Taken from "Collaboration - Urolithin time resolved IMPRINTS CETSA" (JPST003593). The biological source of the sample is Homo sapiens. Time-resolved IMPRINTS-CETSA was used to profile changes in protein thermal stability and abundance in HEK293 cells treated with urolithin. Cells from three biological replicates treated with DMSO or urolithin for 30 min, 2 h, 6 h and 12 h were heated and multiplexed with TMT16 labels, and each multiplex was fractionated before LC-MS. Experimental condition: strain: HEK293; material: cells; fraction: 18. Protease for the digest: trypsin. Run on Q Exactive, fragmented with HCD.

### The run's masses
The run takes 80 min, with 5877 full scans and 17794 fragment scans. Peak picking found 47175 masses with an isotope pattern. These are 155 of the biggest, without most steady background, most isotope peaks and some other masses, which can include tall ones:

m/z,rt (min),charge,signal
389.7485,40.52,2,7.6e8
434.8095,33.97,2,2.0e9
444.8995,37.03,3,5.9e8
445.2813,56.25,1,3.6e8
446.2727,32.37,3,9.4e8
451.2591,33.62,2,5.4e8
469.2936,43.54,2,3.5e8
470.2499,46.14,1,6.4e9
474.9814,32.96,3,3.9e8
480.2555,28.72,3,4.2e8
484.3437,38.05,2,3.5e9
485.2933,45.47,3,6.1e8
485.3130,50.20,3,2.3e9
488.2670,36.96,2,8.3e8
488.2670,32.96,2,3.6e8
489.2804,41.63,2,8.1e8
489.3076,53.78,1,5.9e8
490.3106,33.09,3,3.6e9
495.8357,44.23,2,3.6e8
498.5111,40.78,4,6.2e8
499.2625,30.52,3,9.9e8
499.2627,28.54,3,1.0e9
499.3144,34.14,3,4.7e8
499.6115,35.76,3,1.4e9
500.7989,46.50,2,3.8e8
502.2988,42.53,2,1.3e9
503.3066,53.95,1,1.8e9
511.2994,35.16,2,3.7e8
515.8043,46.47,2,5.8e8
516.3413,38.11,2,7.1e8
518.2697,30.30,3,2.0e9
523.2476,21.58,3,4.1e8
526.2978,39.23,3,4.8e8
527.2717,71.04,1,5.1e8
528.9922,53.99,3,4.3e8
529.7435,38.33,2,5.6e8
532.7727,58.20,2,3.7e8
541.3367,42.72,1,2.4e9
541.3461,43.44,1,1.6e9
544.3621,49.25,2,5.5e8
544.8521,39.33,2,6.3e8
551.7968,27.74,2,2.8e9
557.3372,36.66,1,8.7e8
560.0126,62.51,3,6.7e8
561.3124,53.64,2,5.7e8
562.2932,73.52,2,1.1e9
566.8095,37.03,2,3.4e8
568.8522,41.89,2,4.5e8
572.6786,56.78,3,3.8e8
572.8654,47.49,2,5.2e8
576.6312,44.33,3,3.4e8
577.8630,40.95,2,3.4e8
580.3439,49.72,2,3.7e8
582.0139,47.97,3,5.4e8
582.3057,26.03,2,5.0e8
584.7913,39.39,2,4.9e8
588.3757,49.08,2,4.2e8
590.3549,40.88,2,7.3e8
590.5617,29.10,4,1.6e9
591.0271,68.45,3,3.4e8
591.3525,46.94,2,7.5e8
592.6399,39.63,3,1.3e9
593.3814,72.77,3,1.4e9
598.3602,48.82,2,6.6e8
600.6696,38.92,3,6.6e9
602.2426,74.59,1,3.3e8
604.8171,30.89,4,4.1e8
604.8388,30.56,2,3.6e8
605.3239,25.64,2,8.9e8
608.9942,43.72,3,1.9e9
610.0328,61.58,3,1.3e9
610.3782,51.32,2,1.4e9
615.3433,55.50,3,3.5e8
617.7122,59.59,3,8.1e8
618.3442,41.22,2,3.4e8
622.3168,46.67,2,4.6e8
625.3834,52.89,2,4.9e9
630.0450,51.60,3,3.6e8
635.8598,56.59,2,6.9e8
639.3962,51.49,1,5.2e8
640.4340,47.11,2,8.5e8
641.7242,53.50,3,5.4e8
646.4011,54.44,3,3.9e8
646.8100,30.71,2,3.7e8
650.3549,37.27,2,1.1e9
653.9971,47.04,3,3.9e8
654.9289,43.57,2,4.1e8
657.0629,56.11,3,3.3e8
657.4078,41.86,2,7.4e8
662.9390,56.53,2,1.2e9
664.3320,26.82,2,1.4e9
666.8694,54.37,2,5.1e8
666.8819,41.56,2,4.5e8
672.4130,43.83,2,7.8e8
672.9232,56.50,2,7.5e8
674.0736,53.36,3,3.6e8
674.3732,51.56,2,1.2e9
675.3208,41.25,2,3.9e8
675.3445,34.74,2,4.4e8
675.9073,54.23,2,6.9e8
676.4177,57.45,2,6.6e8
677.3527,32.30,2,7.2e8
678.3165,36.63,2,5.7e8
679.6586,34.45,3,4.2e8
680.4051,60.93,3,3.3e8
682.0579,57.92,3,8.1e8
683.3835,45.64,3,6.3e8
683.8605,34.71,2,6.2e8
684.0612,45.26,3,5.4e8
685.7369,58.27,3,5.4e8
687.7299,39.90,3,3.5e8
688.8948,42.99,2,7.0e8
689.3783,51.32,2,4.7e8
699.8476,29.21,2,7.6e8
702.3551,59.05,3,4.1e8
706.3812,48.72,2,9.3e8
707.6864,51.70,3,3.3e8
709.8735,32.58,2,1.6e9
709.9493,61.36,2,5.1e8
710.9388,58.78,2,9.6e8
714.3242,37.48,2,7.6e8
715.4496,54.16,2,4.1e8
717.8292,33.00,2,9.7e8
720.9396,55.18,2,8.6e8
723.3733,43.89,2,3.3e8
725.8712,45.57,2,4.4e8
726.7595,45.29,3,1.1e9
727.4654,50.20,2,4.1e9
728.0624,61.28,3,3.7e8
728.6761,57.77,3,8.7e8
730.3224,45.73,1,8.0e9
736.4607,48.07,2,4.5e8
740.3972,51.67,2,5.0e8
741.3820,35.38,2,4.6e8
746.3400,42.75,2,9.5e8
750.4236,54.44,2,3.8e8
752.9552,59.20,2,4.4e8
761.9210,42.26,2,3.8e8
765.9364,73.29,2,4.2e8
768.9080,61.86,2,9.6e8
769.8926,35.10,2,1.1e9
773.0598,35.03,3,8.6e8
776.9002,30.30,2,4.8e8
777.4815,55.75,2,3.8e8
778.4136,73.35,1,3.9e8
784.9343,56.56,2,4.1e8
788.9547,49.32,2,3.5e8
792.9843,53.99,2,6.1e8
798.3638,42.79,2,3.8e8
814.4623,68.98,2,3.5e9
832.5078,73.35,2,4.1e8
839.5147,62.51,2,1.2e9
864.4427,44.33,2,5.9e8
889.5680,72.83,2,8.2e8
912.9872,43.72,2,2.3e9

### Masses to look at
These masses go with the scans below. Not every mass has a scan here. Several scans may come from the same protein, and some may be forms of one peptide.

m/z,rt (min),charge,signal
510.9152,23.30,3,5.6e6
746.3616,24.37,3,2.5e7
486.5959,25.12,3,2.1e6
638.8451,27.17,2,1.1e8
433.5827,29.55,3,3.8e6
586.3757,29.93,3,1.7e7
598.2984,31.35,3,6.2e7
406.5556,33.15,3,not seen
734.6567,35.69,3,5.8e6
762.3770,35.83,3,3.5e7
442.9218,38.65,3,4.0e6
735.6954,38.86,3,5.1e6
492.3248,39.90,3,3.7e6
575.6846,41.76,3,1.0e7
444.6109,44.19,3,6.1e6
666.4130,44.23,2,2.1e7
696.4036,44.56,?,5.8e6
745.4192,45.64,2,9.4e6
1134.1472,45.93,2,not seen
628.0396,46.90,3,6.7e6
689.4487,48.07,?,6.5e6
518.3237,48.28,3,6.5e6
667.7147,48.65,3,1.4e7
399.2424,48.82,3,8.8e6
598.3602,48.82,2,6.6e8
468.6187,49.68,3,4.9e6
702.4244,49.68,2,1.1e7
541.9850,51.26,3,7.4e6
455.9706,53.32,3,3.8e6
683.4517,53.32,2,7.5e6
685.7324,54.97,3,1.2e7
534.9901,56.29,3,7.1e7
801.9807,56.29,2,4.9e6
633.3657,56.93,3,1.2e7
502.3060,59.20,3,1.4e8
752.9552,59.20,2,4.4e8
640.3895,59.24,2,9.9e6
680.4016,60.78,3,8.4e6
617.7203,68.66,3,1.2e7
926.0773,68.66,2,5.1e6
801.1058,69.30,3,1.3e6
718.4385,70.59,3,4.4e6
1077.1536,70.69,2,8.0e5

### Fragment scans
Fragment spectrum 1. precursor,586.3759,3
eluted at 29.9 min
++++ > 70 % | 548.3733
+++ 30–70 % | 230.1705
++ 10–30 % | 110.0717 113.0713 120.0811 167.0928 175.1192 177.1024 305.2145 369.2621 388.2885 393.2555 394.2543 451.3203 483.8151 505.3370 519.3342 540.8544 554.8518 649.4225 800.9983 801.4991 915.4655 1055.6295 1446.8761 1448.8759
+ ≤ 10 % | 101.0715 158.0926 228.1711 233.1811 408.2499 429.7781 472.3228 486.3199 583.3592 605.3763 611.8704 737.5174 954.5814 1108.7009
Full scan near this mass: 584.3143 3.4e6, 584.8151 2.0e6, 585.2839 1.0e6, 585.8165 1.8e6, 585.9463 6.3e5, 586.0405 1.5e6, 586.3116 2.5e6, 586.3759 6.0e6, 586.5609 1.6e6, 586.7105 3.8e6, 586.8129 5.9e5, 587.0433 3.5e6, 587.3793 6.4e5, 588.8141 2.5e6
Plausible peptides:
#1 (tmtpro)-K(tmtpro)ATGAATPK(tmtpro), probability 99%
Protein: Histone H1.4 (H1-4, P10412)
Peak identities: y1 +K(tmtpro) = 451.3203, y2 +P = 548.3733, y3 +T = 649.4225, b1 +(tmtpro)-K(tmtpro) = 737.5174, b1^2+ = 369.2621, b4^2+ +ATG = 483.8151, b5^2+ +A = 519.3342, b6 +A = 1108.7009, b6^2+ = 554.8518, b7^2+ +T = 605.3763, cleaved tag = 305.2145

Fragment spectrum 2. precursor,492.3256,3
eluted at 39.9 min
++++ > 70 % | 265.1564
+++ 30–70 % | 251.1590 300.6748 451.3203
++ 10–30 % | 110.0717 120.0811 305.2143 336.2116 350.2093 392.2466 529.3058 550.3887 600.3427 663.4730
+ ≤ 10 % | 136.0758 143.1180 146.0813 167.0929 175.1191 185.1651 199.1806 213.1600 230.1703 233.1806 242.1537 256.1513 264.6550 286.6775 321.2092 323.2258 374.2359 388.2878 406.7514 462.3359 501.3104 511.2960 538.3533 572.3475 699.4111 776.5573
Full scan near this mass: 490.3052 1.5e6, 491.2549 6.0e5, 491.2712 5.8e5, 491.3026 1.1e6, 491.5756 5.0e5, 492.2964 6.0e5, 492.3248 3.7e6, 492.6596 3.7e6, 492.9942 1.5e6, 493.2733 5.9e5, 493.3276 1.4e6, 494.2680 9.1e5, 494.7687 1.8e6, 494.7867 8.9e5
Plausible peptides:
#1 (tmtpro)-SHAVLLVK(tmtpro), probability 99%
Protein: Kinesin-like protein KIF22 (KIF22, Q14807)
Peak identities: y1 +K(tmtpro) = 451.3203, y2 +V = 550.3887, y3 +L = 663.4730, y4 +L = 776.5573, b1 +(tmtpro)-S = 392.2466, b2 +H = 529.3058, b2^2+ = 265.1564, b3 +A = 600.3427, b3^2+ = 300.6748, b4 +V = 699.4111, b4^2+ = 350.2093, b5^2+ +L = 406.7514, b2-H2O = 511.2960, b2-H2O^2+ = 256.1513, a2 = 501.3104, a3 = 572.3475, int. VL-CO = 185.1651, int. VL = 213.1600, immonium H = 110.0717, cleaved tag = 305.2143

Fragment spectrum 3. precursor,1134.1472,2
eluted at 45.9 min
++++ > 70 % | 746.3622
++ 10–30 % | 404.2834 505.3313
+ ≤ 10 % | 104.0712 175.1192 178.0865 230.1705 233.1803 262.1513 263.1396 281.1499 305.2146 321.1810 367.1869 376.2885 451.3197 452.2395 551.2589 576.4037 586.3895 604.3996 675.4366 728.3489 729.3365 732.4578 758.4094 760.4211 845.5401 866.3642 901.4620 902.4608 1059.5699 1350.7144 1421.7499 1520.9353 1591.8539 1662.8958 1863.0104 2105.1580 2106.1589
Plausible peptides:
#1 (tmtpro)-VTVAGLAGK(tmtpro)DPVQC(cam)SR at M+1, probability 99%
Protein: Parkinson disease protein 7 (PARK7, Q99497)
Peak identities: y1 +R = 175.1192, y2 +S = 262.1513, y6 = 746.3622, y9 +GK(tmtpro)D = 1350.7144, y10 +A = 1421.7499, y12 +GL = 1591.8539, y13 +A = 1662.8958, y15 +TV = 1863.0104, b1 +(tmtpro)-V = 404.2834, b2 +T = 505.3313, b3 +V = 604.3996, b4 +A = 675.4366, b5 +G = 732.4578, b6 +L = 845.5401, b10 = 1520.9353, y6-H2O = 728.3489, y6-NH3 = 729.3365, b3-H2O = 586.3895, a1 = 376.2885, a3 = 576.4037, cleaved tag = 305.2146

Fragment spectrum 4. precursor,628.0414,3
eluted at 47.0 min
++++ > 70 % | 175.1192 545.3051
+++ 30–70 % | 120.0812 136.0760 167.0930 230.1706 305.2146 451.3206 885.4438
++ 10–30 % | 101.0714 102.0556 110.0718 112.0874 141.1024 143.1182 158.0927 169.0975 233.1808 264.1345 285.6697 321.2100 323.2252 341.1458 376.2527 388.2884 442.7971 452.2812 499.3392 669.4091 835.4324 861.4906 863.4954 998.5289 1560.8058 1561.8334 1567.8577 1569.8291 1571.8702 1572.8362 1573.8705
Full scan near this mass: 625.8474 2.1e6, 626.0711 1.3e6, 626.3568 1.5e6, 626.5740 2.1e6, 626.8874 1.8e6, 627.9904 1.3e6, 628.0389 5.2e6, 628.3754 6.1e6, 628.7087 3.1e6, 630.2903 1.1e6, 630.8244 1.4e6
Plausible peptides:
#1 (tmtpro)-FK(tmtpro)LPAGDLQER, probability 95%
Protein: Syntaxin-10 (STX10, O60499)
Peak identities: y1 +R = 175.1192, y4 +LQE = 545.3051, y8 = 885.4438, y9 +L = 998.5289, b1 +(tmtpro)-F = 452.2812, b2^2+ +K(tmtpro) = 442.7971, b3^2+ +L = 499.3392, b7^2+ = 669.4091, y1-NH3 = 158.0927, int. PAGD = 341.1458, immonium Q = 101.0714, immonium E = 102.0556, immonium R-NH3 = 112.0874, immonium F = 120.0812, cleaved tag = 305.2146

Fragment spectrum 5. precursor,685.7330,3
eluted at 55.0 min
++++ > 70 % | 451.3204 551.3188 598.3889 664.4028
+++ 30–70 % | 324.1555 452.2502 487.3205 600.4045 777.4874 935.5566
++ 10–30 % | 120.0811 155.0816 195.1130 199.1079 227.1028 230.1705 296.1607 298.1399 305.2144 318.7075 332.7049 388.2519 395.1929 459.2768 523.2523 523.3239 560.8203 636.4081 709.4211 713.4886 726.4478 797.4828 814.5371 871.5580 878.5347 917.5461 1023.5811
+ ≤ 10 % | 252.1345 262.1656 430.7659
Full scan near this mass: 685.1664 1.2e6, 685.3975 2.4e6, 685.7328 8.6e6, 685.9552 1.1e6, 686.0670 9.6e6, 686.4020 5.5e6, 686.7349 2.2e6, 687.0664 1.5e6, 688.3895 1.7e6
Plausible peptides:
#1 (tmtpro)-M(ox)VIITGPPEAQFK(tmtpro), probability 99%
Protein: Insulin-like growth factor 2 mRNA-binding protein 1 (IGF2BP1, Q9NZI8) (or a close relative)
Peak identities: y1 +K(tmtpro) = 451.3204, y2 +F = 598.3889, y3 +Q = 726.4478, y4 +A = 797.4828, y6 +PE = 1023.5811, y7^2+ +P = 560.8203, b1 +(tmtpro)-M(ox) = 452.2502, b2 +V = 551.3188, b3 +I = 664.4028, b4 +I = 777.4874, b5 +T = 878.5347, b6 +G = 935.5566, y3-NH3 = 709.4211, b2-CH4SO = 487.3205, b3-CH4SO = 600.4045, b4-CH4SO = 713.4886, b5-CH4SO = 814.5371, b6-CH4SO = 871.5580, b6-H2O = 917.5461, a2 = 523.3239, a3 = 636.4081, int. GP = 155.0816, int. PP = 195.1130, int. PE-CO = 199.1079, int. PE = 227.1028, int. GPP = 252.1345, int. PEA = 298.1399, int. PPE = 324.1555, int. PPEA = 395.1929, int. PPEAQ = 523.2523, immonium F = 120.0811, cleaved tag = 305.2144

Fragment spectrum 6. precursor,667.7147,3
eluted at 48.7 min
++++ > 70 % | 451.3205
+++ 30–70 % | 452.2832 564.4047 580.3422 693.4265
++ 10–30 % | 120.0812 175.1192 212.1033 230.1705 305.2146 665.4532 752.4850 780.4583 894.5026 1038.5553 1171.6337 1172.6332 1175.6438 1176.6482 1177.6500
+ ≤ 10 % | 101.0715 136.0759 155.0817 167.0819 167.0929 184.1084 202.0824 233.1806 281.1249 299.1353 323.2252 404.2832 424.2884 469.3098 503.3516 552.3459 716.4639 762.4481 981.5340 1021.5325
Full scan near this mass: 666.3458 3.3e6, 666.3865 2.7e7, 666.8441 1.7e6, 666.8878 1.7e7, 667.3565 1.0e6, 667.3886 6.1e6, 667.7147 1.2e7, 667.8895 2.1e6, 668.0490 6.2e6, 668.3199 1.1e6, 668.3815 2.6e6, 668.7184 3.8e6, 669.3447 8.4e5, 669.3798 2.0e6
Plausible peptides:
#1 (tmtpro)-FQLSNSGPNSTIK(tmtpro), probability 99%
Protein: Extended synaptotagmin-2 (ESYT2, A0FGR8)
Peak identities: y1 +K(tmtpro) = 451.3205, y2 +I = 564.4047, y3 +T = 665.4532, y4 +S = 752.4850, b1 +(tmtpro)-F = 452.2832, b2 +Q = 580.3422, b3 +L = 693.4265, b4 +S = 780.4583, b5 +N = 894.5026, b6 +S = 981.5340, b7 +G = 1038.5553, b4-H2O = 762.4481, b7-NH3 = 1021.5325, a1 = 424.2884, a2 = 552.3459, int. GP = 155.0817, int. PN-CO = 184.1084, int. SN = 202.0824, int. PN = 212.1033, int. PNS-H2O = 281.1249, int. PNS = 299.1353, immonium Q = 101.0715, immonium F = 120.0812, cleaved tag = 305.2146

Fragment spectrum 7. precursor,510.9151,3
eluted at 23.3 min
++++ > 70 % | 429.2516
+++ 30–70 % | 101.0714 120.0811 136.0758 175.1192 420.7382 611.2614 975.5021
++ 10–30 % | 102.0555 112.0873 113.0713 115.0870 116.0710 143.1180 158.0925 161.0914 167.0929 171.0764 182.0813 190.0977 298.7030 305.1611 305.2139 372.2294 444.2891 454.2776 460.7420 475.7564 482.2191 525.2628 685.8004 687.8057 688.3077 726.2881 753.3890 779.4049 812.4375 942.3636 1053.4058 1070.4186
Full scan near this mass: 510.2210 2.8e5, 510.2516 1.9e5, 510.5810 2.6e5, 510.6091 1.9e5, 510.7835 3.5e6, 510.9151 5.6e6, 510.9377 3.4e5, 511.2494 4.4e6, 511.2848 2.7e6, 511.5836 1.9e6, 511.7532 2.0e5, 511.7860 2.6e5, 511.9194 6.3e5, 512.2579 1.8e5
Plausible peptides:
#1 (tmtpro)-RQSEDEC(cam)FR, probability 99%
Protein: Histone-lysine N-methyltransferase NSD2 (NSD2, O96028)
Peak identities: y1 +R = 175.1192, y3 +C(cam)F = 482.2191, y4 +E = 611.2614, y5 +D = 726.2881, y7 +SE = 942.3636, y8 +Q = 1070.4186, b5^2+ = 460.7420, b6^2+ +E = 525.2628, y1-NH3 = 158.0925, y2-NH3 = 305.1611, immonium Q = 101.0714, immonium E = 102.0555, immonium R-NH3 = 112.0873, immonium F = 120.0811, cleaved tag = 305.2139

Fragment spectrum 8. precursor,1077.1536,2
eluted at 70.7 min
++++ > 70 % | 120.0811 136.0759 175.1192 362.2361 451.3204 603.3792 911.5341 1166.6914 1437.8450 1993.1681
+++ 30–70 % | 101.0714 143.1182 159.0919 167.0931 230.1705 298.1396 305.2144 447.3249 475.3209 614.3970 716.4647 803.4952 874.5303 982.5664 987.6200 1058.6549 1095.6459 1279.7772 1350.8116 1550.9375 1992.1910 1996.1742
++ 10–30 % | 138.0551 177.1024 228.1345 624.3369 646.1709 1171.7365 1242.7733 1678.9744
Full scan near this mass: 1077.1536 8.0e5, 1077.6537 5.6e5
Plausible peptides:
#1 (tmtpro)-GLQLSALALAPAEVQVLR, probability 99%
Protein: Metal transporter CNNM3 (CNNM3, Q8NE01)
Peak identities: y1 +R = 175.1192, y5 = 614.3970, y8 +PAE = 911.5341, y9 +A = 982.5664, y10 +L = 1095.6459, y11 +A = 1166.6914, y12 +L = 1279.7772, y13 +A = 1350.8116, y14 +S = 1437.8450, y15 +L = 1550.9375, y16 +Q = 1678.9744, b1 +(tmtpro)-G = 362.2361, b2 +L = 475.3209, b3 +Q = 603.3792, b4 +L = 716.4647, b5 +S = 803.4952, b6 +A = 874.5303, b7 +L = 987.6200, b8 +A = 1058.6549, b9 +L = 1171.7365, b10 +A = 1242.7733, a2 = 447.3249, int. VQ = 228.1345, int. PAE = 298.1396, int. PAEVQV = 624.3369, immonium Q = 101.0714, cleaved tag = 305.2144

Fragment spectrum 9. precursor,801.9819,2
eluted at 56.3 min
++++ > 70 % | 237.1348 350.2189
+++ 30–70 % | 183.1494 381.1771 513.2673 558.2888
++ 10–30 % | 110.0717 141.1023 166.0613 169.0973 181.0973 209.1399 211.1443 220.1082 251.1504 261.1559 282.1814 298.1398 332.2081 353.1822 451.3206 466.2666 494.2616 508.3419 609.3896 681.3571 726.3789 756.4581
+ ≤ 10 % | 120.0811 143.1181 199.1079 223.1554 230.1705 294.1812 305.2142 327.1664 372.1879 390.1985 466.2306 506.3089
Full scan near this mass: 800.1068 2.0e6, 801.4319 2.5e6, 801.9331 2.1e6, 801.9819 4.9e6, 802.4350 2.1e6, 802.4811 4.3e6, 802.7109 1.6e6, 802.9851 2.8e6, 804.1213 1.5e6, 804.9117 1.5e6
Plausible peptides:
#1 VHLVGIDIFTGK(tmtpro), probability 99%
Protein: Eukaryotic translation initiation factor 5A-1 (EIF5A, P63241) (or a close relative)
Peak identities: y1 +K(tmtpro) = 451.3206, y2 +G = 508.3419, y3 +T = 609.3896, y4 +F = 756.4581, b2 +VH = 237.1348, b3 +L = 350.2189, b5 +VG = 506.3089, b3-H2O = 332.2081, a2 = 209.1399, immonium H = 110.0717, immonium F = 120.0811, cleaved tag = 305.2142

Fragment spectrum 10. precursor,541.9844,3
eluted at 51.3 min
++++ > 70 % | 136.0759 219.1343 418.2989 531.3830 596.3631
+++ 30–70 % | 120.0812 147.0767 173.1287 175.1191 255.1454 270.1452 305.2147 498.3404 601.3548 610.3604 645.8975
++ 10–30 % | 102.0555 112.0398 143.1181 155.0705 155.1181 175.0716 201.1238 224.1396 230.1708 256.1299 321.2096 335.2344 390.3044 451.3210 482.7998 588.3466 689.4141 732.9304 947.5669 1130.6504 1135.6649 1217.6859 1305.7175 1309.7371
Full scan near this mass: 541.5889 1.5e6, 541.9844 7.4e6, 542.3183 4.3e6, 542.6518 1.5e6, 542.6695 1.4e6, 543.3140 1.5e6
Plausible peptides:
#1 (tmtpro)-LLYNRPGTVSSL, probability 80%
Protein: Protein DEK (DEK, P35659), if the peptide is right
Peak identities: y2 +SL = 219.1343, b1 +(tmtpro)-L = 418.2989, b2 +L = 531.3830, b5^2+ +YNR = 482.7998, b8^2+ +PGT = 610.3604, y2-H2O = 201.1238, b5-NH3 = 947.5669, b8-H2O^2+ = 601.3548, a1 = 390.3044, int. PGT = 256.1299, immonium Y = 136.0759, cleaved tag = 305.2147

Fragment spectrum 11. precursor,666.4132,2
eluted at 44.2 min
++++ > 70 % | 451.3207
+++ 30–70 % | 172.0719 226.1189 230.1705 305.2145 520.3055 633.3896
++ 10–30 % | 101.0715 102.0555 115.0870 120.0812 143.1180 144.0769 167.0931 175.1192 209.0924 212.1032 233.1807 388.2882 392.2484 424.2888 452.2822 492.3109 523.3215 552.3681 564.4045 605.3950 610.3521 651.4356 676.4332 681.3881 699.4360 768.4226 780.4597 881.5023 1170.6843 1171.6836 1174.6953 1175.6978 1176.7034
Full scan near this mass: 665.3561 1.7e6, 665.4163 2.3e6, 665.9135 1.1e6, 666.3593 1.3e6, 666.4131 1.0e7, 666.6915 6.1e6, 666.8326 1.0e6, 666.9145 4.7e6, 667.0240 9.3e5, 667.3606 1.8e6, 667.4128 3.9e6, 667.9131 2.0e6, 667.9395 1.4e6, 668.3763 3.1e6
Plausible peptides:
#1 (tmtpro)-FASASIK(tmtpro), probability 95%
Protein: Insulin-like growth factor 2 mRNA-binding protein 1 (IGF2BP1, Q9NZI8) (or a close relative)
Peak identities: y1 +K(tmtpro) = 451.3207, y2 +I = 564.4045, y3 +S = 651.4356, b1 +(tmtpro)-F = 452.2822, b2 +A = 523.3215, b3 +S = 610.3521, b4 +A = 681.3881, b5 +S = 768.4226, b6 +I = 881.5023, a1 = 424.2888, immonium F = 120.0812, cleaved tag = 305.2145

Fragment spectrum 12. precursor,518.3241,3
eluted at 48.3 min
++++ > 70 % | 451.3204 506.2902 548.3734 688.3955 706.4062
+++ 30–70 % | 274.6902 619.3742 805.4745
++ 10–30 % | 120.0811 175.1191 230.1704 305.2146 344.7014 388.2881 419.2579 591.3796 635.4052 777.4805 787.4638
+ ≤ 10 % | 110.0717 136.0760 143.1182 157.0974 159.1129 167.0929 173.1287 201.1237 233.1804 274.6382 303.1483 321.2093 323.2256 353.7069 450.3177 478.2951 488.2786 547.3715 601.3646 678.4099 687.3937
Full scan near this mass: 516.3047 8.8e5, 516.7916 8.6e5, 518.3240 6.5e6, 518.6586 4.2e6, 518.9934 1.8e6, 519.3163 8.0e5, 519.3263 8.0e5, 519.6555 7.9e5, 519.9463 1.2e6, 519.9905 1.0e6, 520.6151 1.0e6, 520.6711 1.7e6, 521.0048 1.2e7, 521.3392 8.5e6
Plausible peptides:
#1 (tmtpro)-NSLSVLSPK(tmtpro), probability 99%
Protein: Volume-regulated anion channel subunit LRRC8C (LRRC8C, Q8TDW0)
Peak identities: y1 +K(tmtpro) = 451.3204, y2 +P = 548.3734, y2^2+ = 274.6902, y3 +S = 635.4052, b1 +(tmtpro)-N = 419.2579, b2 +S = 506.2902, b3 +L = 619.3742, b4 +S = 706.4062, b5 +V = 805.4745, b2-H2O = 488.2786, b3-H2O = 601.3646, b4-H2O = 688.3955, b5-H2O = 787.4638, a2 = 478.2951, a3 = 591.3796, a4 = 678.4099, a5 = 777.4805, int. SL-CO = 173.1287, int. SL = 201.1237, cleaved tag = 305.2146

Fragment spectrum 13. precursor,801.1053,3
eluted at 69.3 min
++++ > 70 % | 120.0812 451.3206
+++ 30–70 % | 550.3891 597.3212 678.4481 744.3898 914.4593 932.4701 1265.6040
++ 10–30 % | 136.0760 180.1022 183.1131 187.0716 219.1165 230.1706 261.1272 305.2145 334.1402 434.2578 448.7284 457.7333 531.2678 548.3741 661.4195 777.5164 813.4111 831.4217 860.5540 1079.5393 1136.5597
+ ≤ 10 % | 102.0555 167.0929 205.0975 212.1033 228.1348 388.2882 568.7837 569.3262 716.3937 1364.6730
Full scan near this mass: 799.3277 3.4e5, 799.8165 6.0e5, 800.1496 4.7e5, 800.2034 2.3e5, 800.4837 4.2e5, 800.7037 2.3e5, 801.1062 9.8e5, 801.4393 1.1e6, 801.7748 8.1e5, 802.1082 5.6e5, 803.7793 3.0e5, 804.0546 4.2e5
Plausible peptides:
#1 (tmtpro)-EYFSTFGEVLM(ox)VQVK(tmtpro), probability 99%
Protein: TAR DNA-binding protein 43 (TARDBP, Q13148)
Peak identities: y1 +K(tmtpro) = 451.3206, y2 +V = 550.3891, y3 +Q = 678.4481, y4 +V = 777.5164, b1 +(tmtpro)-E = 434.2578, b2 +Y = 597.3212, b3 +F = 744.3898, b4 +S = 831.4217, b5 +T = 932.4701, b6 +F = 1079.5393, b7 +G = 1136.5597, b8 +E = 1265.6040, b9 +V = 1364.6730, y3-NH3 = 661.4195, y5-CH4SO = 860.5540, b4-H2O = 813.4111, b5-H2O = 914.4593, a2 = 569.3262, a3 = 716.3937, int. GE = 187.0716, int. FG = 205.0975, int. VQ = 228.1348, int. LM(ox) = 261.1272, int. FGE = 334.1402, immonium E = 102.0555, immonium F = 120.0812, immonium Y = 136.0760, cleaved tag = 305.2145

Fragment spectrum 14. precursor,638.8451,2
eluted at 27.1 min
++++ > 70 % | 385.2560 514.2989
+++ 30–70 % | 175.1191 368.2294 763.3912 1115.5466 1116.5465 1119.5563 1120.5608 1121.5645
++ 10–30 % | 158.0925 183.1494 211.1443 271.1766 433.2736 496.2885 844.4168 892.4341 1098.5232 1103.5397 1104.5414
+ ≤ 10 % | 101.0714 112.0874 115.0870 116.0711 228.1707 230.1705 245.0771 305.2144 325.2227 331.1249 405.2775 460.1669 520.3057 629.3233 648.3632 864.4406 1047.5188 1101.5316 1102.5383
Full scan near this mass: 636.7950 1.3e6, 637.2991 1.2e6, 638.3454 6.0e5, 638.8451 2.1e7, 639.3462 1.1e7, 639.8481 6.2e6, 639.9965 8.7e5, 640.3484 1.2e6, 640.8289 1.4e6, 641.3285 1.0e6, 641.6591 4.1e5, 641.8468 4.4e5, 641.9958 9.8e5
Plausible peptides:
#1 (tmtpro)-QSQDEPLR, probability 99%
Protein: TAR DNA-binding protein 43 (TARDBP, Q13148)
Peak identities: y1 +R = 175.1191, y3 +PL = 385.2560, y4 +E = 514.2989, y5 +D = 629.3233, y7 +SQ = 844.4168, b1 +(tmtpro)-Q = 433.2736, b2 +S = 520.3057, b3 +Q = 648.3632, b4 +D = 763.3912, b5 +E = 892.4341, y1-NH3 = 158.0925, y2-NH3 = 271.1766, y3-NH3 = 368.2294, y4-H2O = 496.2885, a1 = 405.2775, a5 = 864.4406, int. PL-CO = 183.1494, int. PL = 211.1443, int. DE = 245.0771, int. SQD = 331.1249, int. SQDE = 460.1669, immonium Q = 101.0714, immonium R-NH3 = 112.0874, cleaved tag = 305.2144

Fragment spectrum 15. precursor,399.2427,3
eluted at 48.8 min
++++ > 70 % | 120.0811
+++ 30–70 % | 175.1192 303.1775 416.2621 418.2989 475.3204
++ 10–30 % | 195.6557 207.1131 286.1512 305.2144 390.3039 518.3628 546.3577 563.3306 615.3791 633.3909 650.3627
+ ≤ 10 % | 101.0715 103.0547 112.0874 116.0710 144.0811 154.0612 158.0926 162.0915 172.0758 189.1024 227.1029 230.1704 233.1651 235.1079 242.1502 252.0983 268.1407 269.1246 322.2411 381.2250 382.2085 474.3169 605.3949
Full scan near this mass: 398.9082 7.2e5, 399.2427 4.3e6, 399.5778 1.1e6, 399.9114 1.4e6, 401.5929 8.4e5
Plausible peptides:
#1 (tmtpro)-IGASFLQR, probability 99%
Protein: Aspartate aminotransferase, mitochondrial (GOT2, P00505)
Peak identities: y1 +R = 175.1192, y2 +Q = 303.1775, y3 +L = 416.2621, y4 +F = 563.3306, y5 +S = 650.3627, b1 +(tmtpro)-I = 418.2989, b2 +G = 475.3204, b3 +A = 546.3577, b4 +S = 633.3909, y1-NH3 = 158.0926, y2-NH3 = 286.1512, b4-H2O = 615.3791, a1 = 390.3039, a3 = 518.3628, a4 = 605.3949, int. SF-CO = 207.1131, int. SF = 235.1079, int. LQ = 242.1502, immonium Q = 101.0715, immonium R-NH3 = 112.0874, immonium F = 120.0811, cleaved tag = 305.2144

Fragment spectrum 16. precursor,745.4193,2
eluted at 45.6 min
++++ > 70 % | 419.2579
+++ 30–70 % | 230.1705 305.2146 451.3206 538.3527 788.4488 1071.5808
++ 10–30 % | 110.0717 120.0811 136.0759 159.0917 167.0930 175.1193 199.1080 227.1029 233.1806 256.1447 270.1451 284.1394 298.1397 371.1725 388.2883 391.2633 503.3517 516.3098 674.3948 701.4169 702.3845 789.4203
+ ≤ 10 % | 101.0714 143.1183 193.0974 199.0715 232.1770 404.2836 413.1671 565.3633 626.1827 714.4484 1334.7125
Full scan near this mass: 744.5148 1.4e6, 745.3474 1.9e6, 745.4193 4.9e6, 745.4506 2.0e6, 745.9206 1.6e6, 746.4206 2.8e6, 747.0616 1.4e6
Plausible peptides:
#1 (tmtpro)-NPWSYSK(tmtpro), probability 99%
Protein: Glutamyl-tRNA(Gln) amidotransferase subunit A, mitochondrial (QRSL1, Q9H0R6)
Peak identities: y1 +K(tmtpro) = 451.3206, y2 +S = 538.3527, y3 +Y = 701.4169, y4 +S = 788.4488, y6 +PW = 1071.5808, b1 +(tmtpro)-N = 419.2579, b2 +P = 516.3098, b3 +W = 702.3845, b4 +S = 789.4203, a1 = 391.2633, a3 = 674.3948, int. PW-CO = 256.1447, int. PW = 284.1394, int. PWS = 371.1725, immonium Y = 136.0759, immonium W = 159.0917, cleaved tag = 305.2146

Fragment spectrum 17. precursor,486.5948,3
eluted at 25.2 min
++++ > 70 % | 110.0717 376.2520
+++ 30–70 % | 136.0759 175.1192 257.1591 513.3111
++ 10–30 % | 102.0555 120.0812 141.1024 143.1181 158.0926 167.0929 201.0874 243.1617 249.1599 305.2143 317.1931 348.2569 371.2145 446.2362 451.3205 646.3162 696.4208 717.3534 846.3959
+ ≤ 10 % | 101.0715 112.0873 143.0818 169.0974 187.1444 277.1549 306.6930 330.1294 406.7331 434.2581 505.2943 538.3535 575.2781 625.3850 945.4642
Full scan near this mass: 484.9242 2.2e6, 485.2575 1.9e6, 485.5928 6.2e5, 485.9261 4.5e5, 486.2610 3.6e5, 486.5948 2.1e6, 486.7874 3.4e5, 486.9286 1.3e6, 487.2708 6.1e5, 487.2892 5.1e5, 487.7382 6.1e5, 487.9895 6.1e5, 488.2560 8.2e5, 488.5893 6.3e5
Plausible peptides:
#1 (tmtpro)-AHVEAAEEAAR, probability 99%
Protein: E3 ubiquitin-protein ligase TRIM56 (TRIM56, Q9BRZ2)
Peak identities: y1 +R = 175.1192, y3 +AA = 317.1931, y4 +E = 446.2362, y5 +E = 575.2781, y6 +A = 646.3162, y7 +A = 717.3534, y8 +E = 846.3959, y9 +V = 945.4642, b1 +(tmtpro)-A = 376.2520, b2 +H = 513.3111, b2^2+ = 257.1591, b3^2+ +V = 306.6930, b4^2+ +E = 371.2145, b5^2+ +A = 406.7331, y1-NH3 = 158.0926, a1 = 348.2569, int. AA = 143.0818, int. EA = 201.0874, int. AEE = 330.1294, immonium E = 102.0555, immonium H = 110.0717, immonium R-NH3 = 112.0873, cleaved tag = 305.2143

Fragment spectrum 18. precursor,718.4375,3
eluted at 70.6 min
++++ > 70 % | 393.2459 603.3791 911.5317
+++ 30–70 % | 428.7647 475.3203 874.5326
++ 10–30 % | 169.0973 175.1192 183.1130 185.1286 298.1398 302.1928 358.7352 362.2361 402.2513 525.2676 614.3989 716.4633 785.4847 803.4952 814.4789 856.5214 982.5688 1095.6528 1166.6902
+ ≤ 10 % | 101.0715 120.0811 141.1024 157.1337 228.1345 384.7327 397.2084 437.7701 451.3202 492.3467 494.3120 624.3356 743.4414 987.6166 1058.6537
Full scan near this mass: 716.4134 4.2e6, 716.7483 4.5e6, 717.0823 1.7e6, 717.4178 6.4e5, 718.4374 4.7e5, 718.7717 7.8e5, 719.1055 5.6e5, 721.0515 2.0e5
The same neutral mass as scan 8, in a different charge state and at about the same time. The peaks in common include scan 8's b7, b8, y1, y5, y8, y9, y10 and y11.
Plausible peptides:
#1 (tmtpro)-GLQLSALALAPAEVQVLR, probability 99%
Protein: Metal transporter CNNM3 (CNNM3, Q8NE01)
Peak identities: y1 +R = 175.1192, y5 = 614.3989, y6 +E = 743.4414, y7 +A = 814.4789, y8 +P = 911.5317, y9 +A = 982.5688, y10 +L = 1095.6528, y11 +A = 1166.6902, b1 +(tmtpro)-G = 362.2361, b2 +L = 475.3203, b3 +Q = 603.3791, b4 +L = 716.4633, b5 +S = 803.4952, b6 +A = 874.5326, b7 +L = 987.6166, b8 +A = 1058.6537, b5-H2O = 785.4847, b6-H2O = 856.5214, int. AP-CO = 141.1024, int. AL-CO = 157.1337, int. AP = 169.0973, int. AL = 185.1286, int. VQ = 228.1345, int. PAE = 298.1398, int. PAEV = 397.2084, int. PAEVQ = 525.2676, int. PAEVQV = 624.3356, immonium Q = 101.0715

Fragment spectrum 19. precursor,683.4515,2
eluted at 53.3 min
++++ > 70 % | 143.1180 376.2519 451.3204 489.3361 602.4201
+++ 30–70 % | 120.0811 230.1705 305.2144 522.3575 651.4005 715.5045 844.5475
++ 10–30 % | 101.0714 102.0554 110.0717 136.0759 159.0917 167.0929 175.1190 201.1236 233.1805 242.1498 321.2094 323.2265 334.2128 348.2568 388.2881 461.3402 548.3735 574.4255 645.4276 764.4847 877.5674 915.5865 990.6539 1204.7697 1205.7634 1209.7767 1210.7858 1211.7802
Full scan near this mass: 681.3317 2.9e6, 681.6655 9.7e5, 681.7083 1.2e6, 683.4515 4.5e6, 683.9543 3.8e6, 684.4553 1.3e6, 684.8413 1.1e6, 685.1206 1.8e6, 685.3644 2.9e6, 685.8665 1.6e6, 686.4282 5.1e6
Plausible peptides:
#1 (tmtpro)-ALLLEAK(tmtpro), probability 99%
Protein: Probable ATP-dependent RNA helicase DDX41 (DDX41, Q9UJV9)
Peak identities: y1 +K(tmtpro) = 451.3204, y2 +A = 522.3575, y3 +E = 651.4005, y4 +L = 764.4847, y5 +L = 877.5674, y6 +L = 990.6539, b1 +(tmtpro)-A = 376.2519, b2 +L = 489.3361, b3 +L = 602.4201, b4 +L = 715.5045, b5 +E = 844.5475, b6 +A = 915.5865, a1 = 348.2568, a2 = 461.3402, a3 = 574.4255, immonium E = 102.0554, cleaved tag = 305.2144

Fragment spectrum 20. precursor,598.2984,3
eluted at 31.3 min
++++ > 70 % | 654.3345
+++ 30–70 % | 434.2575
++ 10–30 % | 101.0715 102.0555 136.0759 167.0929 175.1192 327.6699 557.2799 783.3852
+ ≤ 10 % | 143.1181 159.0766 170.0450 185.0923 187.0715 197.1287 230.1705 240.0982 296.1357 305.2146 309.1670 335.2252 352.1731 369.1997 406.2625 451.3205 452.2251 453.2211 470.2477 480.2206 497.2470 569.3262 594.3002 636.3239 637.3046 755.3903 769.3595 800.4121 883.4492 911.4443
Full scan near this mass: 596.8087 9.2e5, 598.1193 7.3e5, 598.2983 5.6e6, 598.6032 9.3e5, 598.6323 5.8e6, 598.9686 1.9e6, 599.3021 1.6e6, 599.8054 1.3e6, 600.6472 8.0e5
Plausible peptides:
#1 (tmtpro)-EYGEQIDPSTH(cam)R, probability 90%
Protein: Protein canopy homolog 2 (CNPY2, Q9Y2B0)
Peak identities: y1 +R = 175.1192, y2 +H(cam) = 369.1997, y3 +T = 470.2477, y4 +S = 557.2799, y5^2+ +P = 327.6699, y6 +D = 769.3595, b1 +(tmtpro)-E = 434.2575, b4 +YGE = 783.3852, b5 +Q = 911.4443, y2-NH3 = 352.1731, y3-NH3 = 453.2211, y5-NH3 = 637.3046, y8-NH3^2+ = 497.2470, a1 = 406.2625, a2 = 569.3262, a4 = 755.3903, a5 = 883.4492, int. GE-CO = 159.0766, int. PS = 185.0923, int. GE = 187.0715, int. TH(cam) = 296.1357, int. PSTH(cam) = 480.2206, immonium Q = 101.0715, immonium E = 102.0555, immonium Y = 136.0759, cleaved tag = 305.2146

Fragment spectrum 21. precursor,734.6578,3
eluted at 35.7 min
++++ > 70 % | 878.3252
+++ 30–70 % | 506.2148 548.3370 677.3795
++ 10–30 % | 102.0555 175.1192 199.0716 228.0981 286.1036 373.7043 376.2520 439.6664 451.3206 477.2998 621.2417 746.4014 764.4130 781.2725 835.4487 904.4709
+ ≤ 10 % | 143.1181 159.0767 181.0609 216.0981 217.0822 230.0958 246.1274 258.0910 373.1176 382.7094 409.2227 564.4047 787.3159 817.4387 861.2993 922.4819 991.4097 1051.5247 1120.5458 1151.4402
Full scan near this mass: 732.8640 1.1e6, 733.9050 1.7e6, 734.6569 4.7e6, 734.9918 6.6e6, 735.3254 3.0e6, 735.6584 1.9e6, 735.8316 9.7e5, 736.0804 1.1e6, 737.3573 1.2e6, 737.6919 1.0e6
Plausible peptides:
#1 (tmtpro)-ATAESASEC(cam)LPC(cam)DC(cam)NGR, probability 99%
Protein: Laminin subunit gamma-1 (LAMC1, P11047)
Peak identities: y1 +R = 175.1192, y4 +C(cam)NG = 506.2148, y5 +D = 621.2417, y6 +C(cam) = 781.2725, y7 +P = 878.3252, y7^2+ = 439.6664, y8 +L = 991.4097, y9 +C(cam) = 1151.4402, b1 +(tmtpro)-A = 376.2520, b2 +T = 477.2998, b3 +A = 548.3370, b4 +E = 677.3795, b5 +S = 764.4130, b6 +A = 835.4487, b7 +S = 922.4819, b8 +E = 1051.5247, y7-NH3 = 861.2993, b5-H2O = 746.4014, b6-H2O = 817.4387, b7-H2O = 904.4709, int. SA = 159.0767, int. ES-H2O = 199.0716, int. ES = 217.0822, int. PC(cam)-CO = 230.0958, int. PC(cam) = 258.0910, int. PC(cam)D = 373.1176, immonium E = 102.0555

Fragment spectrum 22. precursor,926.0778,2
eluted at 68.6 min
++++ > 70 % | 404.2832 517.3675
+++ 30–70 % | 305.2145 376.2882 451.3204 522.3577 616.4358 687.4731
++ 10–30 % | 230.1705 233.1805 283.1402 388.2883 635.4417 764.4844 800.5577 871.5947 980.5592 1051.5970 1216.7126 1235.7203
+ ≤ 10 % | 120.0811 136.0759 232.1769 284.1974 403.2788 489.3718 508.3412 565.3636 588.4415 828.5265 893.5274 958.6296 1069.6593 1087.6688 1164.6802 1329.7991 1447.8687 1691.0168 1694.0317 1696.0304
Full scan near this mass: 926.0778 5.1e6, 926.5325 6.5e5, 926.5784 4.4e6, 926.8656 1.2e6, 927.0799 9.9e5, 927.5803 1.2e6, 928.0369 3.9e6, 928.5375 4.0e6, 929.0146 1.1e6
Plausible peptides:
#1 (tmtpro)-VLVALASEELAK(tmtpro), probability 99%
Protein: Extended synaptotagmin-2 (ESYT2, A0FGR8)
Peak identities: y1 +K(tmtpro) = 451.3204, y2 +A = 522.3577, y3 +L = 635.4417, y4 +E = 764.4844, y5 +E = 893.5274, y6 +S = 980.5592, y7 +A = 1051.5970, y8 +L = 1164.6802, y9 +A = 1235.7203, y11 +LV = 1447.8687, b1 +(tmtpro)-V = 404.2832, b2 +L = 517.3675, b3 +V = 616.4358, b4 +A = 687.4731, b5 +L = 800.5577, b6 +A = 871.5947, b7 +S = 958.6296, b8 +E = 1087.6688, b9 +E = 1216.7126, b10 +L = 1329.7991, b8-H2O = 1069.6593, a1 = 376.2882, a2 = 489.3718, a3 = 588.4415, int. LVA = 284.1974, cleaved tag = 305.2145

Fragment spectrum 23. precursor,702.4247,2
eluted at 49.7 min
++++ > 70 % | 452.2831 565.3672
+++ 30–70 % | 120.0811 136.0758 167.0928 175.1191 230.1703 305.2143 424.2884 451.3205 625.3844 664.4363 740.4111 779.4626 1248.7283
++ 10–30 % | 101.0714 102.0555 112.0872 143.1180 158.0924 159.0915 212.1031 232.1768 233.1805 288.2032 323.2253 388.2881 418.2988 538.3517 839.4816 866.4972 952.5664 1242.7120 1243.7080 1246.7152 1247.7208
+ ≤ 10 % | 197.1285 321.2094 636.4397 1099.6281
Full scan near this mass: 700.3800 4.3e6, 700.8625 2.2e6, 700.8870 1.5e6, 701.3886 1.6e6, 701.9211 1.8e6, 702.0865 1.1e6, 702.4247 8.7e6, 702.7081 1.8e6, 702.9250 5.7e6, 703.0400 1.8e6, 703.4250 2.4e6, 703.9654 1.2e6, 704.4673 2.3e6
Plausible peptides:
#1 (tmtpro)-FLVDSSK(tmtpro), probability 99%
Protein: Probable glutathione peroxidase 8 (GPX8, Q8TED1)
Peak identities: y1 +K(tmtpro) = 451.3205, y2 +S = 538.3517, y3 +S = 625.3844, y4 +D = 740.4111, y5 +V = 839.4816, y6 +L = 952.5664, b1 +(tmtpro)-F = 452.2831, b2 +L = 565.3672, b3 +V = 664.4363, b4 +D = 779.4626, b5 +S = 866.4972, a1 = 424.2884, a3 = 636.4397, immonium F = 120.0811, cleaved tag = 305.2143

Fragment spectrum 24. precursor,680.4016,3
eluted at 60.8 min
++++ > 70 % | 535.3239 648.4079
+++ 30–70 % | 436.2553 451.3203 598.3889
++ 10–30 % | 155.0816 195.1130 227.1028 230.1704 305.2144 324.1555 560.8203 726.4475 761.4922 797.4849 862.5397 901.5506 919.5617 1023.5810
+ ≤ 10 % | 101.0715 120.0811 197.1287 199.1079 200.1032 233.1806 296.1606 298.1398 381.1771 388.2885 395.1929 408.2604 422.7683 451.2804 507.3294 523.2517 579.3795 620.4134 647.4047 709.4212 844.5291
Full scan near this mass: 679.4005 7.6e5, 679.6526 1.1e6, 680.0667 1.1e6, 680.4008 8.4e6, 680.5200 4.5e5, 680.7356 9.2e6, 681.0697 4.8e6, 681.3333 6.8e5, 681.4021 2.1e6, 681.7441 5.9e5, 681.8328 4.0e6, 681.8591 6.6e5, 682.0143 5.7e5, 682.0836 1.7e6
Relative to scan 5, this peptide measures about 15.99 Da lighter. Recurring here: scan 5's y1, y2, y3, y4, y6 and y7^2+. Shifted by that mass: that scan's b1 to 436.2553, b2 to 535.3239, b3 to 648.4079, b4 to 761.4922, b5 to 862.5397.
Plausible peptides:
#1 (tmtpro)-MVIITGPPEAQFK(tmtpro), probability 99%
Protein: Insulin-like growth factor 2 mRNA-binding protein 1 (IGF2BP1, Q9NZI8) (or a close relative)
Peak identities: y1 +K(tmtpro) = 451.3203, y2 +F = 598.3889, y3 +Q = 726.4475, y4 +A = 797.4849, y6 +PE = 1023.5810, y7^2+ +P = 560.8203, b1 +(tmtpro)-M = 436.2553, b2 +V = 535.3239, b3 +I = 648.4079, b4 +I = 761.4922, b5 +T = 862.5397, b6 +G = 919.5617, y3-NH3 = 709.4212, b5-H2O = 844.5291, b6-H2O = 901.5506, a1 = 408.2604, a2 = 507.3294, a3 = 620.4134, int. GP = 155.0816, int. PP = 195.1130, int. PE-CO = 199.1079, int. AQ = 200.1032, int. PE = 227.1028, int. PEA = 298.1398, int. PPE = 324.1555, int. GPPE = 381.1771, int. PPEA = 395.1929, int. PPEAQ = 523.2517, immonium Q = 101.0715, immonium F = 120.0811, cleaved tag = 305.2144

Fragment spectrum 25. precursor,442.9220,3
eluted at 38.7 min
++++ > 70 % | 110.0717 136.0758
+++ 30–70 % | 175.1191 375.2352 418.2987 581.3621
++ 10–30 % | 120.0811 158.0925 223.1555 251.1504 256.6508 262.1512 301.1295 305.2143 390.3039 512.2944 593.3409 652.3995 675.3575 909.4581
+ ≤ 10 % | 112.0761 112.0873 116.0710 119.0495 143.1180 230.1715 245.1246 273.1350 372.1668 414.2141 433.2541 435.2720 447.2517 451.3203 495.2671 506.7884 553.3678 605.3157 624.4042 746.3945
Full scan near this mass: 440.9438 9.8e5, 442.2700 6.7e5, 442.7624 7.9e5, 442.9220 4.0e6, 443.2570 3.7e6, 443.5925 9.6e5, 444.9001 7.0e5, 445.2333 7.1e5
Plausible peptides:
#1 (tmtpro)-LYAYHLSR, probability 99%
Protein: Dipeptidyl peptidase 3 (DPP3, Q9NY33)
Peak identities: y1 +R = 175.1191, y2 +S = 262.1512, y3 +L = 375.2352, y4 +H = 512.2944, y4^2+ = 256.6508, y5 +Y = 675.3575, y6 +A = 746.3945, y7 +Y = 909.4581, b1 +(tmtpro)-L = 418.2987, b2 +Y = 581.3621, b3 +A = 652.3995, y1-NH3 = 158.0925, y2-NH3 = 245.1246, y4-NH3 = 495.2671, a1 = 390.3039, a2 = 553.3678, a3 = 624.4042, int. HL-CO = 223.1555, int. HL = 251.1504, int. YH-CO = 273.1350, int. YH = 301.1295, int. AYH = 372.1668, int. YHL = 414.2141, immonium H = 110.0717, immonium R-NH3 = 112.0873, immonium Y = 136.0758, cleaved tag = 305.2143

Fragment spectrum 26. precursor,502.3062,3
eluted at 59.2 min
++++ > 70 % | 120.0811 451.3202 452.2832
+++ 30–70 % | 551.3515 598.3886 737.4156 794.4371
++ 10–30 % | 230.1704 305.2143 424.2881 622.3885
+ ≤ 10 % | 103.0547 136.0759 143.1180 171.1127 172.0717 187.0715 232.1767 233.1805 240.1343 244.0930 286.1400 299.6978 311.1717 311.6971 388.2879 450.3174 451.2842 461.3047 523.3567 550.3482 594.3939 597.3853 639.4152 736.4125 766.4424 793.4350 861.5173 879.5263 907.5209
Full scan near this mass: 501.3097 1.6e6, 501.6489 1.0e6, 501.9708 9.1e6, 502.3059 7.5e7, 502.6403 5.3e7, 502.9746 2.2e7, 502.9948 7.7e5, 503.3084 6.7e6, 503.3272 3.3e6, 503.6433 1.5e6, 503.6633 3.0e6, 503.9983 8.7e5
Plausible peptides:
#1 (tmtpro)-FVADGIFK(tmtpro), probability 99%
Protein: Small ribosomal subunit protein uS3 (RPS3, P23396)
Peak identities: y1 +K(tmtpro) = 451.3202, y2 +F = 598.3886, y2^2+ = 299.6978, b1 +(tmtpro)-F = 452.2832, b2 +V = 551.3515, b3 +A = 622.3885, b4 +D = 737.4156, b5 +G = 794.4371, b6 +I = 907.5209, a1 = 424.2881, a2 = 523.3567, a3 = 594.3939, a5 = 766.4424, a6 = 879.5263, int. VA-CO = 143.1180, int. VA = 171.1127, int. AD = 187.0715, int. ADG = 244.0930, int. VAD = 286.1400, immonium F = 120.0811, cleaved tag = 305.2143

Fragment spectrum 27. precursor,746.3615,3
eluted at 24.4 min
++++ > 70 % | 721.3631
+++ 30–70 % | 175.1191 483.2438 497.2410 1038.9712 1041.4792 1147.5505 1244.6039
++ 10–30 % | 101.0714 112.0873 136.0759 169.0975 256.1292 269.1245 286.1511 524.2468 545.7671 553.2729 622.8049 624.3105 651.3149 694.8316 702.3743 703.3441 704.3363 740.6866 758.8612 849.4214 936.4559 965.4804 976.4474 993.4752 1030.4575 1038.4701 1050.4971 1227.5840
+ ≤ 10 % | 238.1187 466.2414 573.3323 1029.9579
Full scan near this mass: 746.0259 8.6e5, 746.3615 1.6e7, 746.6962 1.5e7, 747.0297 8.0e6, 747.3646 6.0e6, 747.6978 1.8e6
Plausible peptides:
#1 (tmtpro)-EREC(cam)NPPNSQPASYQR, probability 99%
Protein: Peptidyl-prolyl cis-trans isomerase G (PPIG, Q13427)
Peak identities: y1 +R = 175.1191, y3 +YQ = 466.2414, y4 +S = 553.2729, y5 +A = 624.3105, y6 +P = 721.3631, y7 +Q = 849.4214, y8 +S = 936.4559, y9 +N = 1050.4971, y10 +P = 1147.5505, y11 +P = 1244.6039, y11^2+ = 622.8049, b5 = 993.4752, b5^2+ = 497.2410, b6^2+ +P = 545.7671, b8^2+ +PN = 651.3149, b9^2+ +S = 694.8316, b10^2+ +Q = 758.8612, y2-NH3 = 286.1511, y6-NH3 = 704.3363, y11-NH3 = 1227.5840, b2-NH3 = 573.3323, b3-NH3 = 702.3743, b5-NH3 = 976.4474, a5 = 965.4804, prec-NH3^3+ = 740.6866, int. PA = 169.0975, int. PAS-H2O = 238.1187, int. PAS = 256.1292, int. PPNSQ = 524.2468, immonium Q = 101.0714, immonium R-NH3 = 112.0873, immonium Y = 136.0759

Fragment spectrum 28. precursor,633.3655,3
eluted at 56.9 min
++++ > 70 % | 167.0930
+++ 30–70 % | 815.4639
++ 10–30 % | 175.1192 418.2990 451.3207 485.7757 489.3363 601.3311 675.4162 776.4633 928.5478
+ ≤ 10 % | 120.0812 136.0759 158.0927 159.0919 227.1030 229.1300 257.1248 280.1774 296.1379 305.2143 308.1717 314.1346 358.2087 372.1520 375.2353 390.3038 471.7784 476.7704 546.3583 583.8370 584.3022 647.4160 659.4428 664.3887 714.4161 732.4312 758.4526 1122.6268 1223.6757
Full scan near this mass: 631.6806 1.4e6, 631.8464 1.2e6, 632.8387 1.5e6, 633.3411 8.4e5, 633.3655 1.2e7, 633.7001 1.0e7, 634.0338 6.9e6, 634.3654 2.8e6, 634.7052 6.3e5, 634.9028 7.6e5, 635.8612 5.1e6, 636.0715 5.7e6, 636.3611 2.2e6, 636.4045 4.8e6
Plausible peptides:
#1 (tmtpro)-IAWTH(cam)ITIPESLR, probability 90%
Protein: Toll-interacting protein (TOLLIP, Q9H0E2)
Peak identities: y1 +R = 175.1192, y3 +SL = 375.2353, y5 +PE = 601.3311, y6 +I = 714.4161, y7 +T = 815.4639, y8 +I = 928.5478, y9 +H(cam) = 1122.6268, y10 +T = 1223.6757, b1 +(tmtpro)-I = 418.2990, b2 +A = 489.3363, b3 +W = 675.4162, b4 +T = 776.4633, b5^2+ +H(cam) = 485.7757, y1-NH3 = 158.0927, y3-NH3 = 358.2087, y5-NH3 = 584.3022, b4-H2O = 758.4526, b5-H2O^2+ = 476.7704, b7-H2O^2+ = 583.8370, a1 = 390.3038, a3 = 647.4160, int. PE = 227.1030, int. H(cam)I-CO = 280.1774, int. TH(cam) = 296.1379, int. H(cam)I = 308.1717, int. PES = 314.1346, immonium W = 159.0919, cleaved tag = 305.2143

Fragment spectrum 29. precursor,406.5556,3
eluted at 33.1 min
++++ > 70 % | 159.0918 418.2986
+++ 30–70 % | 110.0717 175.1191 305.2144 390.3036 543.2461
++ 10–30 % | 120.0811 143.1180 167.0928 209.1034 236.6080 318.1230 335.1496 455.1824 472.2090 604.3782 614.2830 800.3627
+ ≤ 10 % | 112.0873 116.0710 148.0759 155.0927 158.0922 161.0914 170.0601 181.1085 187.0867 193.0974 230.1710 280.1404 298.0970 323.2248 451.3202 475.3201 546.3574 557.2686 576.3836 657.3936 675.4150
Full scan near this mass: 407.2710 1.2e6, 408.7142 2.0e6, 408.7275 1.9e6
Plausible peptides:
#1 (tmtpro)-LWAAHC(cam)R, probability 99%
Protein: Histone-lysine N-methyltransferase EZH1 (EZH1, Q92800) (or a close relative)
Peak identities: y1 +R = 175.1191, y2 +C(cam) = 335.1496, y3 +H = 472.2090, y3^2+ = 236.6080, y4 +A = 543.2461, y5 +A = 614.2830, y6 +W = 800.3627, b1 +(tmtpro)-L = 418.2986, b2 +W = 604.3782, b3 +A = 675.4150, y1-NH3 = 158.0922, y2-NH3 = 318.1230, y3-NH3 = 455.1824, a1 = 390.3036, a2 = 576.3836, int. AH-CO = 181.1085, int. AH = 209.1034, int. AAH = 280.1404, int. HC(cam) = 298.0970, immonium H = 110.0717, immonium R-NH3 = 112.0873, immonium W = 159.0918, cleaved tag = 305.2144

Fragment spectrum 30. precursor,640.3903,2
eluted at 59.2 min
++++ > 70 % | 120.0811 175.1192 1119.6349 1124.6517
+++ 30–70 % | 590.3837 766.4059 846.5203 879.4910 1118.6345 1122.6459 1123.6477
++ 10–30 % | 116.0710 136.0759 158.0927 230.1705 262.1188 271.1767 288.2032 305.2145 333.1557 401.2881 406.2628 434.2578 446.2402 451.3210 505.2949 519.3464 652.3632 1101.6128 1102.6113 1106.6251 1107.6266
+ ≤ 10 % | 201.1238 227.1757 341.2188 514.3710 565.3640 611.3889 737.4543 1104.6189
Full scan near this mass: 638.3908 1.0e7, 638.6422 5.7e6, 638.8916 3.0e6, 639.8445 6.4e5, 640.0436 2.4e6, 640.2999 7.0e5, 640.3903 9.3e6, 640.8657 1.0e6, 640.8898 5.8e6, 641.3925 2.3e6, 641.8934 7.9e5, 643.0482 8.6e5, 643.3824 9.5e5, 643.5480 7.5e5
Plausible peptides:
#1 (tmtpro)-EAFNLLLR, probability 99%
Protein: Dehydrogenase/reductase SDR family member 13 (DHRS13, Q6UX07)
Peak identities: y1 +R = 175.1192, y2 +L = 288.2032, y3 +L = 401.2881, y4 +L = 514.3710, y7 +AFN = 846.5203, b1 +(tmtpro)-E = 434.2578, b2 +A = 505.2949, b3 +F = 652.3632, b4 +N = 766.4059, b5 +L = 879.4910, y1-NH3 = 158.0927, y2-NH3 = 271.1767, y5-NH3 = 611.3889, a1 = 406.2628, int. LL = 227.1757, int. FN = 262.1188, int. AFN = 333.1557, int. NLL = 341.2188, int. AFNL = 446.2402, immonium F = 120.0811, cleaved tag = 305.2145

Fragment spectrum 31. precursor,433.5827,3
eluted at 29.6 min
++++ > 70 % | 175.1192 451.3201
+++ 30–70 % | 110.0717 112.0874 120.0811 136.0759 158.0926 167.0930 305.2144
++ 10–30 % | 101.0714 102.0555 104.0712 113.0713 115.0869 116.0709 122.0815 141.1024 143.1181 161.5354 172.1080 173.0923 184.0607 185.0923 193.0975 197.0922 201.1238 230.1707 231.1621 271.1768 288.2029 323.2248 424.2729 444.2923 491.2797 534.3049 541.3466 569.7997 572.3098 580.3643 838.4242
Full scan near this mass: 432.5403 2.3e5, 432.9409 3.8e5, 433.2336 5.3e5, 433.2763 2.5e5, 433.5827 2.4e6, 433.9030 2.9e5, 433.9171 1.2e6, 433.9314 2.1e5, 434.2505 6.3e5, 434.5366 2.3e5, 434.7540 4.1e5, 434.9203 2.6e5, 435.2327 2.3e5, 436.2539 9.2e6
Plausible peptides:
#1 (tmtpro)-RAC(cam)YGVLR, probability 95%
Protein: Small ribosomal subunit protein uS3 (RPS3, P23396)
Peak identities: y1 +R = 175.1192, y2 +L = 288.2029, y4 +GV = 444.2923, y7 +AC(cam)Y = 838.4242, b1^2+ +(tmtpro)-R = 231.1621, y1-NH3 = 158.0926, y2-NH3 = 271.1768, immonium R-NH3 = 112.0874, immonium Y = 136.0759, cleaved tag = 305.2144

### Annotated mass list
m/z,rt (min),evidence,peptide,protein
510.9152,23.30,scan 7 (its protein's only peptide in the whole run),(tmtpro)-RQSEDEC(cam)FR,NSD2 (rests on one peptide)
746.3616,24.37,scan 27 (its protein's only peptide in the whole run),(tmtpro)-EREC(cam)NPPNSQPASYQR,PPIG (rests on one peptide)
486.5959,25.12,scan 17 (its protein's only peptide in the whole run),(tmtpro)-AHVEAAEEAAR,TRIM56 (rests on one peptide)
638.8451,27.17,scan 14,(tmtpro)-QSQDEPLR,TARDBP
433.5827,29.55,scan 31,(tmtpro)-RAC(cam)YGVLR,RPS3
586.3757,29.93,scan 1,(tmtpro)-K(tmtpro)ATGAATPK(tmtpro),H1-4
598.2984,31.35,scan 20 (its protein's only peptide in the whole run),(tmtpro)-EYGEQIDPSTH(cam)R,CNPY2 (rests on one peptide)
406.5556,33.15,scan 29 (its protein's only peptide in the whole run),(tmtpro)-LWAAHC(cam)R,EZH1 (or a close relative) (rests on one peptide)
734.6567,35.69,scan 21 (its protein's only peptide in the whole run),(tmtpro)-ATAESASEC(cam)LPC(cam)DC(cam)NGR,LAMC1 (rests on one peptide)
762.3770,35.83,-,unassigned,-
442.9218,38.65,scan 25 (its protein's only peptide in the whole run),(tmtpro)-LYAYHLSR,DPP3 (rests on one peptide)
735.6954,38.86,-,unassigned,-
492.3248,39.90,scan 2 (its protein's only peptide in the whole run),(tmtpro)-SHAVLLVK(tmtpro),KIF22 (rests on one peptide)
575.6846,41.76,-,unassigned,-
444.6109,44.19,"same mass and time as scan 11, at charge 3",(tmtpro)-FASASIK(tmtpro),IGF2BP1 (or a close relative)
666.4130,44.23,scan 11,(tmtpro)-FASASIK(tmtpro),IGF2BP1 (or a close relative)
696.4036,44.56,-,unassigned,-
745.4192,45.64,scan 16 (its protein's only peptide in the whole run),(tmtpro)-NPWSYSK(tmtpro),QRSL1 (rests on one peptide)
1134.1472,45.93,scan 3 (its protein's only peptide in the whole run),(tmtpro)-VTVAGLAGK(tmtpro)DPVQC(cam)SR at M+1,PARK7 (rests on one peptide)
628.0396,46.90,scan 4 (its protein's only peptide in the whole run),(tmtpro)-FK(tmtpro)LPAGDLQER,STX10 (rests on one peptide)
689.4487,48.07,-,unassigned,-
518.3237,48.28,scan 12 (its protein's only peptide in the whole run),(tmtpro)-NSLSVLSPK(tmtpro),LRRC8C (rests on one peptide)
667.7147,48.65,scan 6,(tmtpro)-FQLSNSGPNSTIK(tmtpro),ESYT2
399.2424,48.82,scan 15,(tmtpro)-IGASFLQR,GOT2
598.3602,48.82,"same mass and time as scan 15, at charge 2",(tmtpro)-IGASFLQR,GOT2
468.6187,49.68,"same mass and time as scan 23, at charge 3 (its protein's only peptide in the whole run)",(tmtpro)-FLVDSSK(tmtpro),GPX8 (rests on one peptide)
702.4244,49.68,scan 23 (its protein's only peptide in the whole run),(tmtpro)-FLVDSSK(tmtpro),GPX8 (rests on one peptide)
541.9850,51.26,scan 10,(tmtpro)-LLYNRPGTVSSL (uncertain),"DEK, if the peptide is right"
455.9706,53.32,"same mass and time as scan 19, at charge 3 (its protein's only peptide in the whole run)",(tmtpro)-ALLLEAK(tmtpro),DDX41 (rests on one peptide)
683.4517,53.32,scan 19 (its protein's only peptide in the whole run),(tmtpro)-ALLLEAK(tmtpro),DDX41 (rests on one peptide)
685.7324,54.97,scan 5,(tmtpro)-M(ox)VIITGPPEAQFK(tmtpro),IGF2BP1 (or a close relative)
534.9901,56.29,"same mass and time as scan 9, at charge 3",VHLVGIDIFTGK(tmtpro),EIF5A (or a close relative)
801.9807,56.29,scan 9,VHLVGIDIFTGK(tmtpro),EIF5A (or a close relative)
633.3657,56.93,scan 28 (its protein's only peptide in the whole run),(tmtpro)-IAWTH(cam)ITIPESLR,TOLLIP (rests on one peptide)
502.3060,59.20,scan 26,(tmtpro)-FVADGIFK(tmtpro),RPS3
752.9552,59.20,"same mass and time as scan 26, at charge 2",(tmtpro)-FVADGIFK(tmtpro),RPS3
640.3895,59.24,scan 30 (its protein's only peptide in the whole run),(tmtpro)-EAFNLLLR,DHRS13 (rests on one peptide)
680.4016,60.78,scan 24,(tmtpro)-MVIITGPPEAQFK(tmtpro),IGF2BP1 (or a close relative)
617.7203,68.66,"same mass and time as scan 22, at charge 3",(tmtpro)-VLVALASEELAK(tmtpro),ESYT2
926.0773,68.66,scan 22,(tmtpro)-VLVALASEELAK(tmtpro),ESYT2
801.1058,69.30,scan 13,(tmtpro)-EYFSTFGEVLM(ox)VQVK(tmtpro),TARDBP
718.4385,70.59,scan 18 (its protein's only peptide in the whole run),(tmtpro)-GLQLSALALAPAEVQVLR,CNNM3 (rests on one peptide)
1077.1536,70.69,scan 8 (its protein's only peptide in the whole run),(tmtpro)-GLQLSALALAPAEVQVLR,CNNM3 (rests on one peptide)

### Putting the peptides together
- Scans 5, 11 and 24: 2 peptides of Insulin-like growth factor 2 mRNA-binding protein 1 (IGF2BP1, Q9NZI8). These scans cover residues 434-440 and 453-465 of its 577 residues. Each could also come from a close relative.
- Scans 6 and 22: 2 peptides of Extended synaptotagmin-2 (ESYT2, A0FGR8). These scans cover residues 635-647 and 891-902 of its 921 residues.
- Scans 13 and 14: 2 peptides of TAR DNA-binding protein 43 (TARDBP, Q13148). These scans cover residues 122-136 and 182-189 of its 414 residues.
- Scans 26 and 31: 2 peptides of Small ribosomal subunit protein uS3 (RPS3, P23396). These scans cover residues 11-18 and 117-124 of its 243 residues.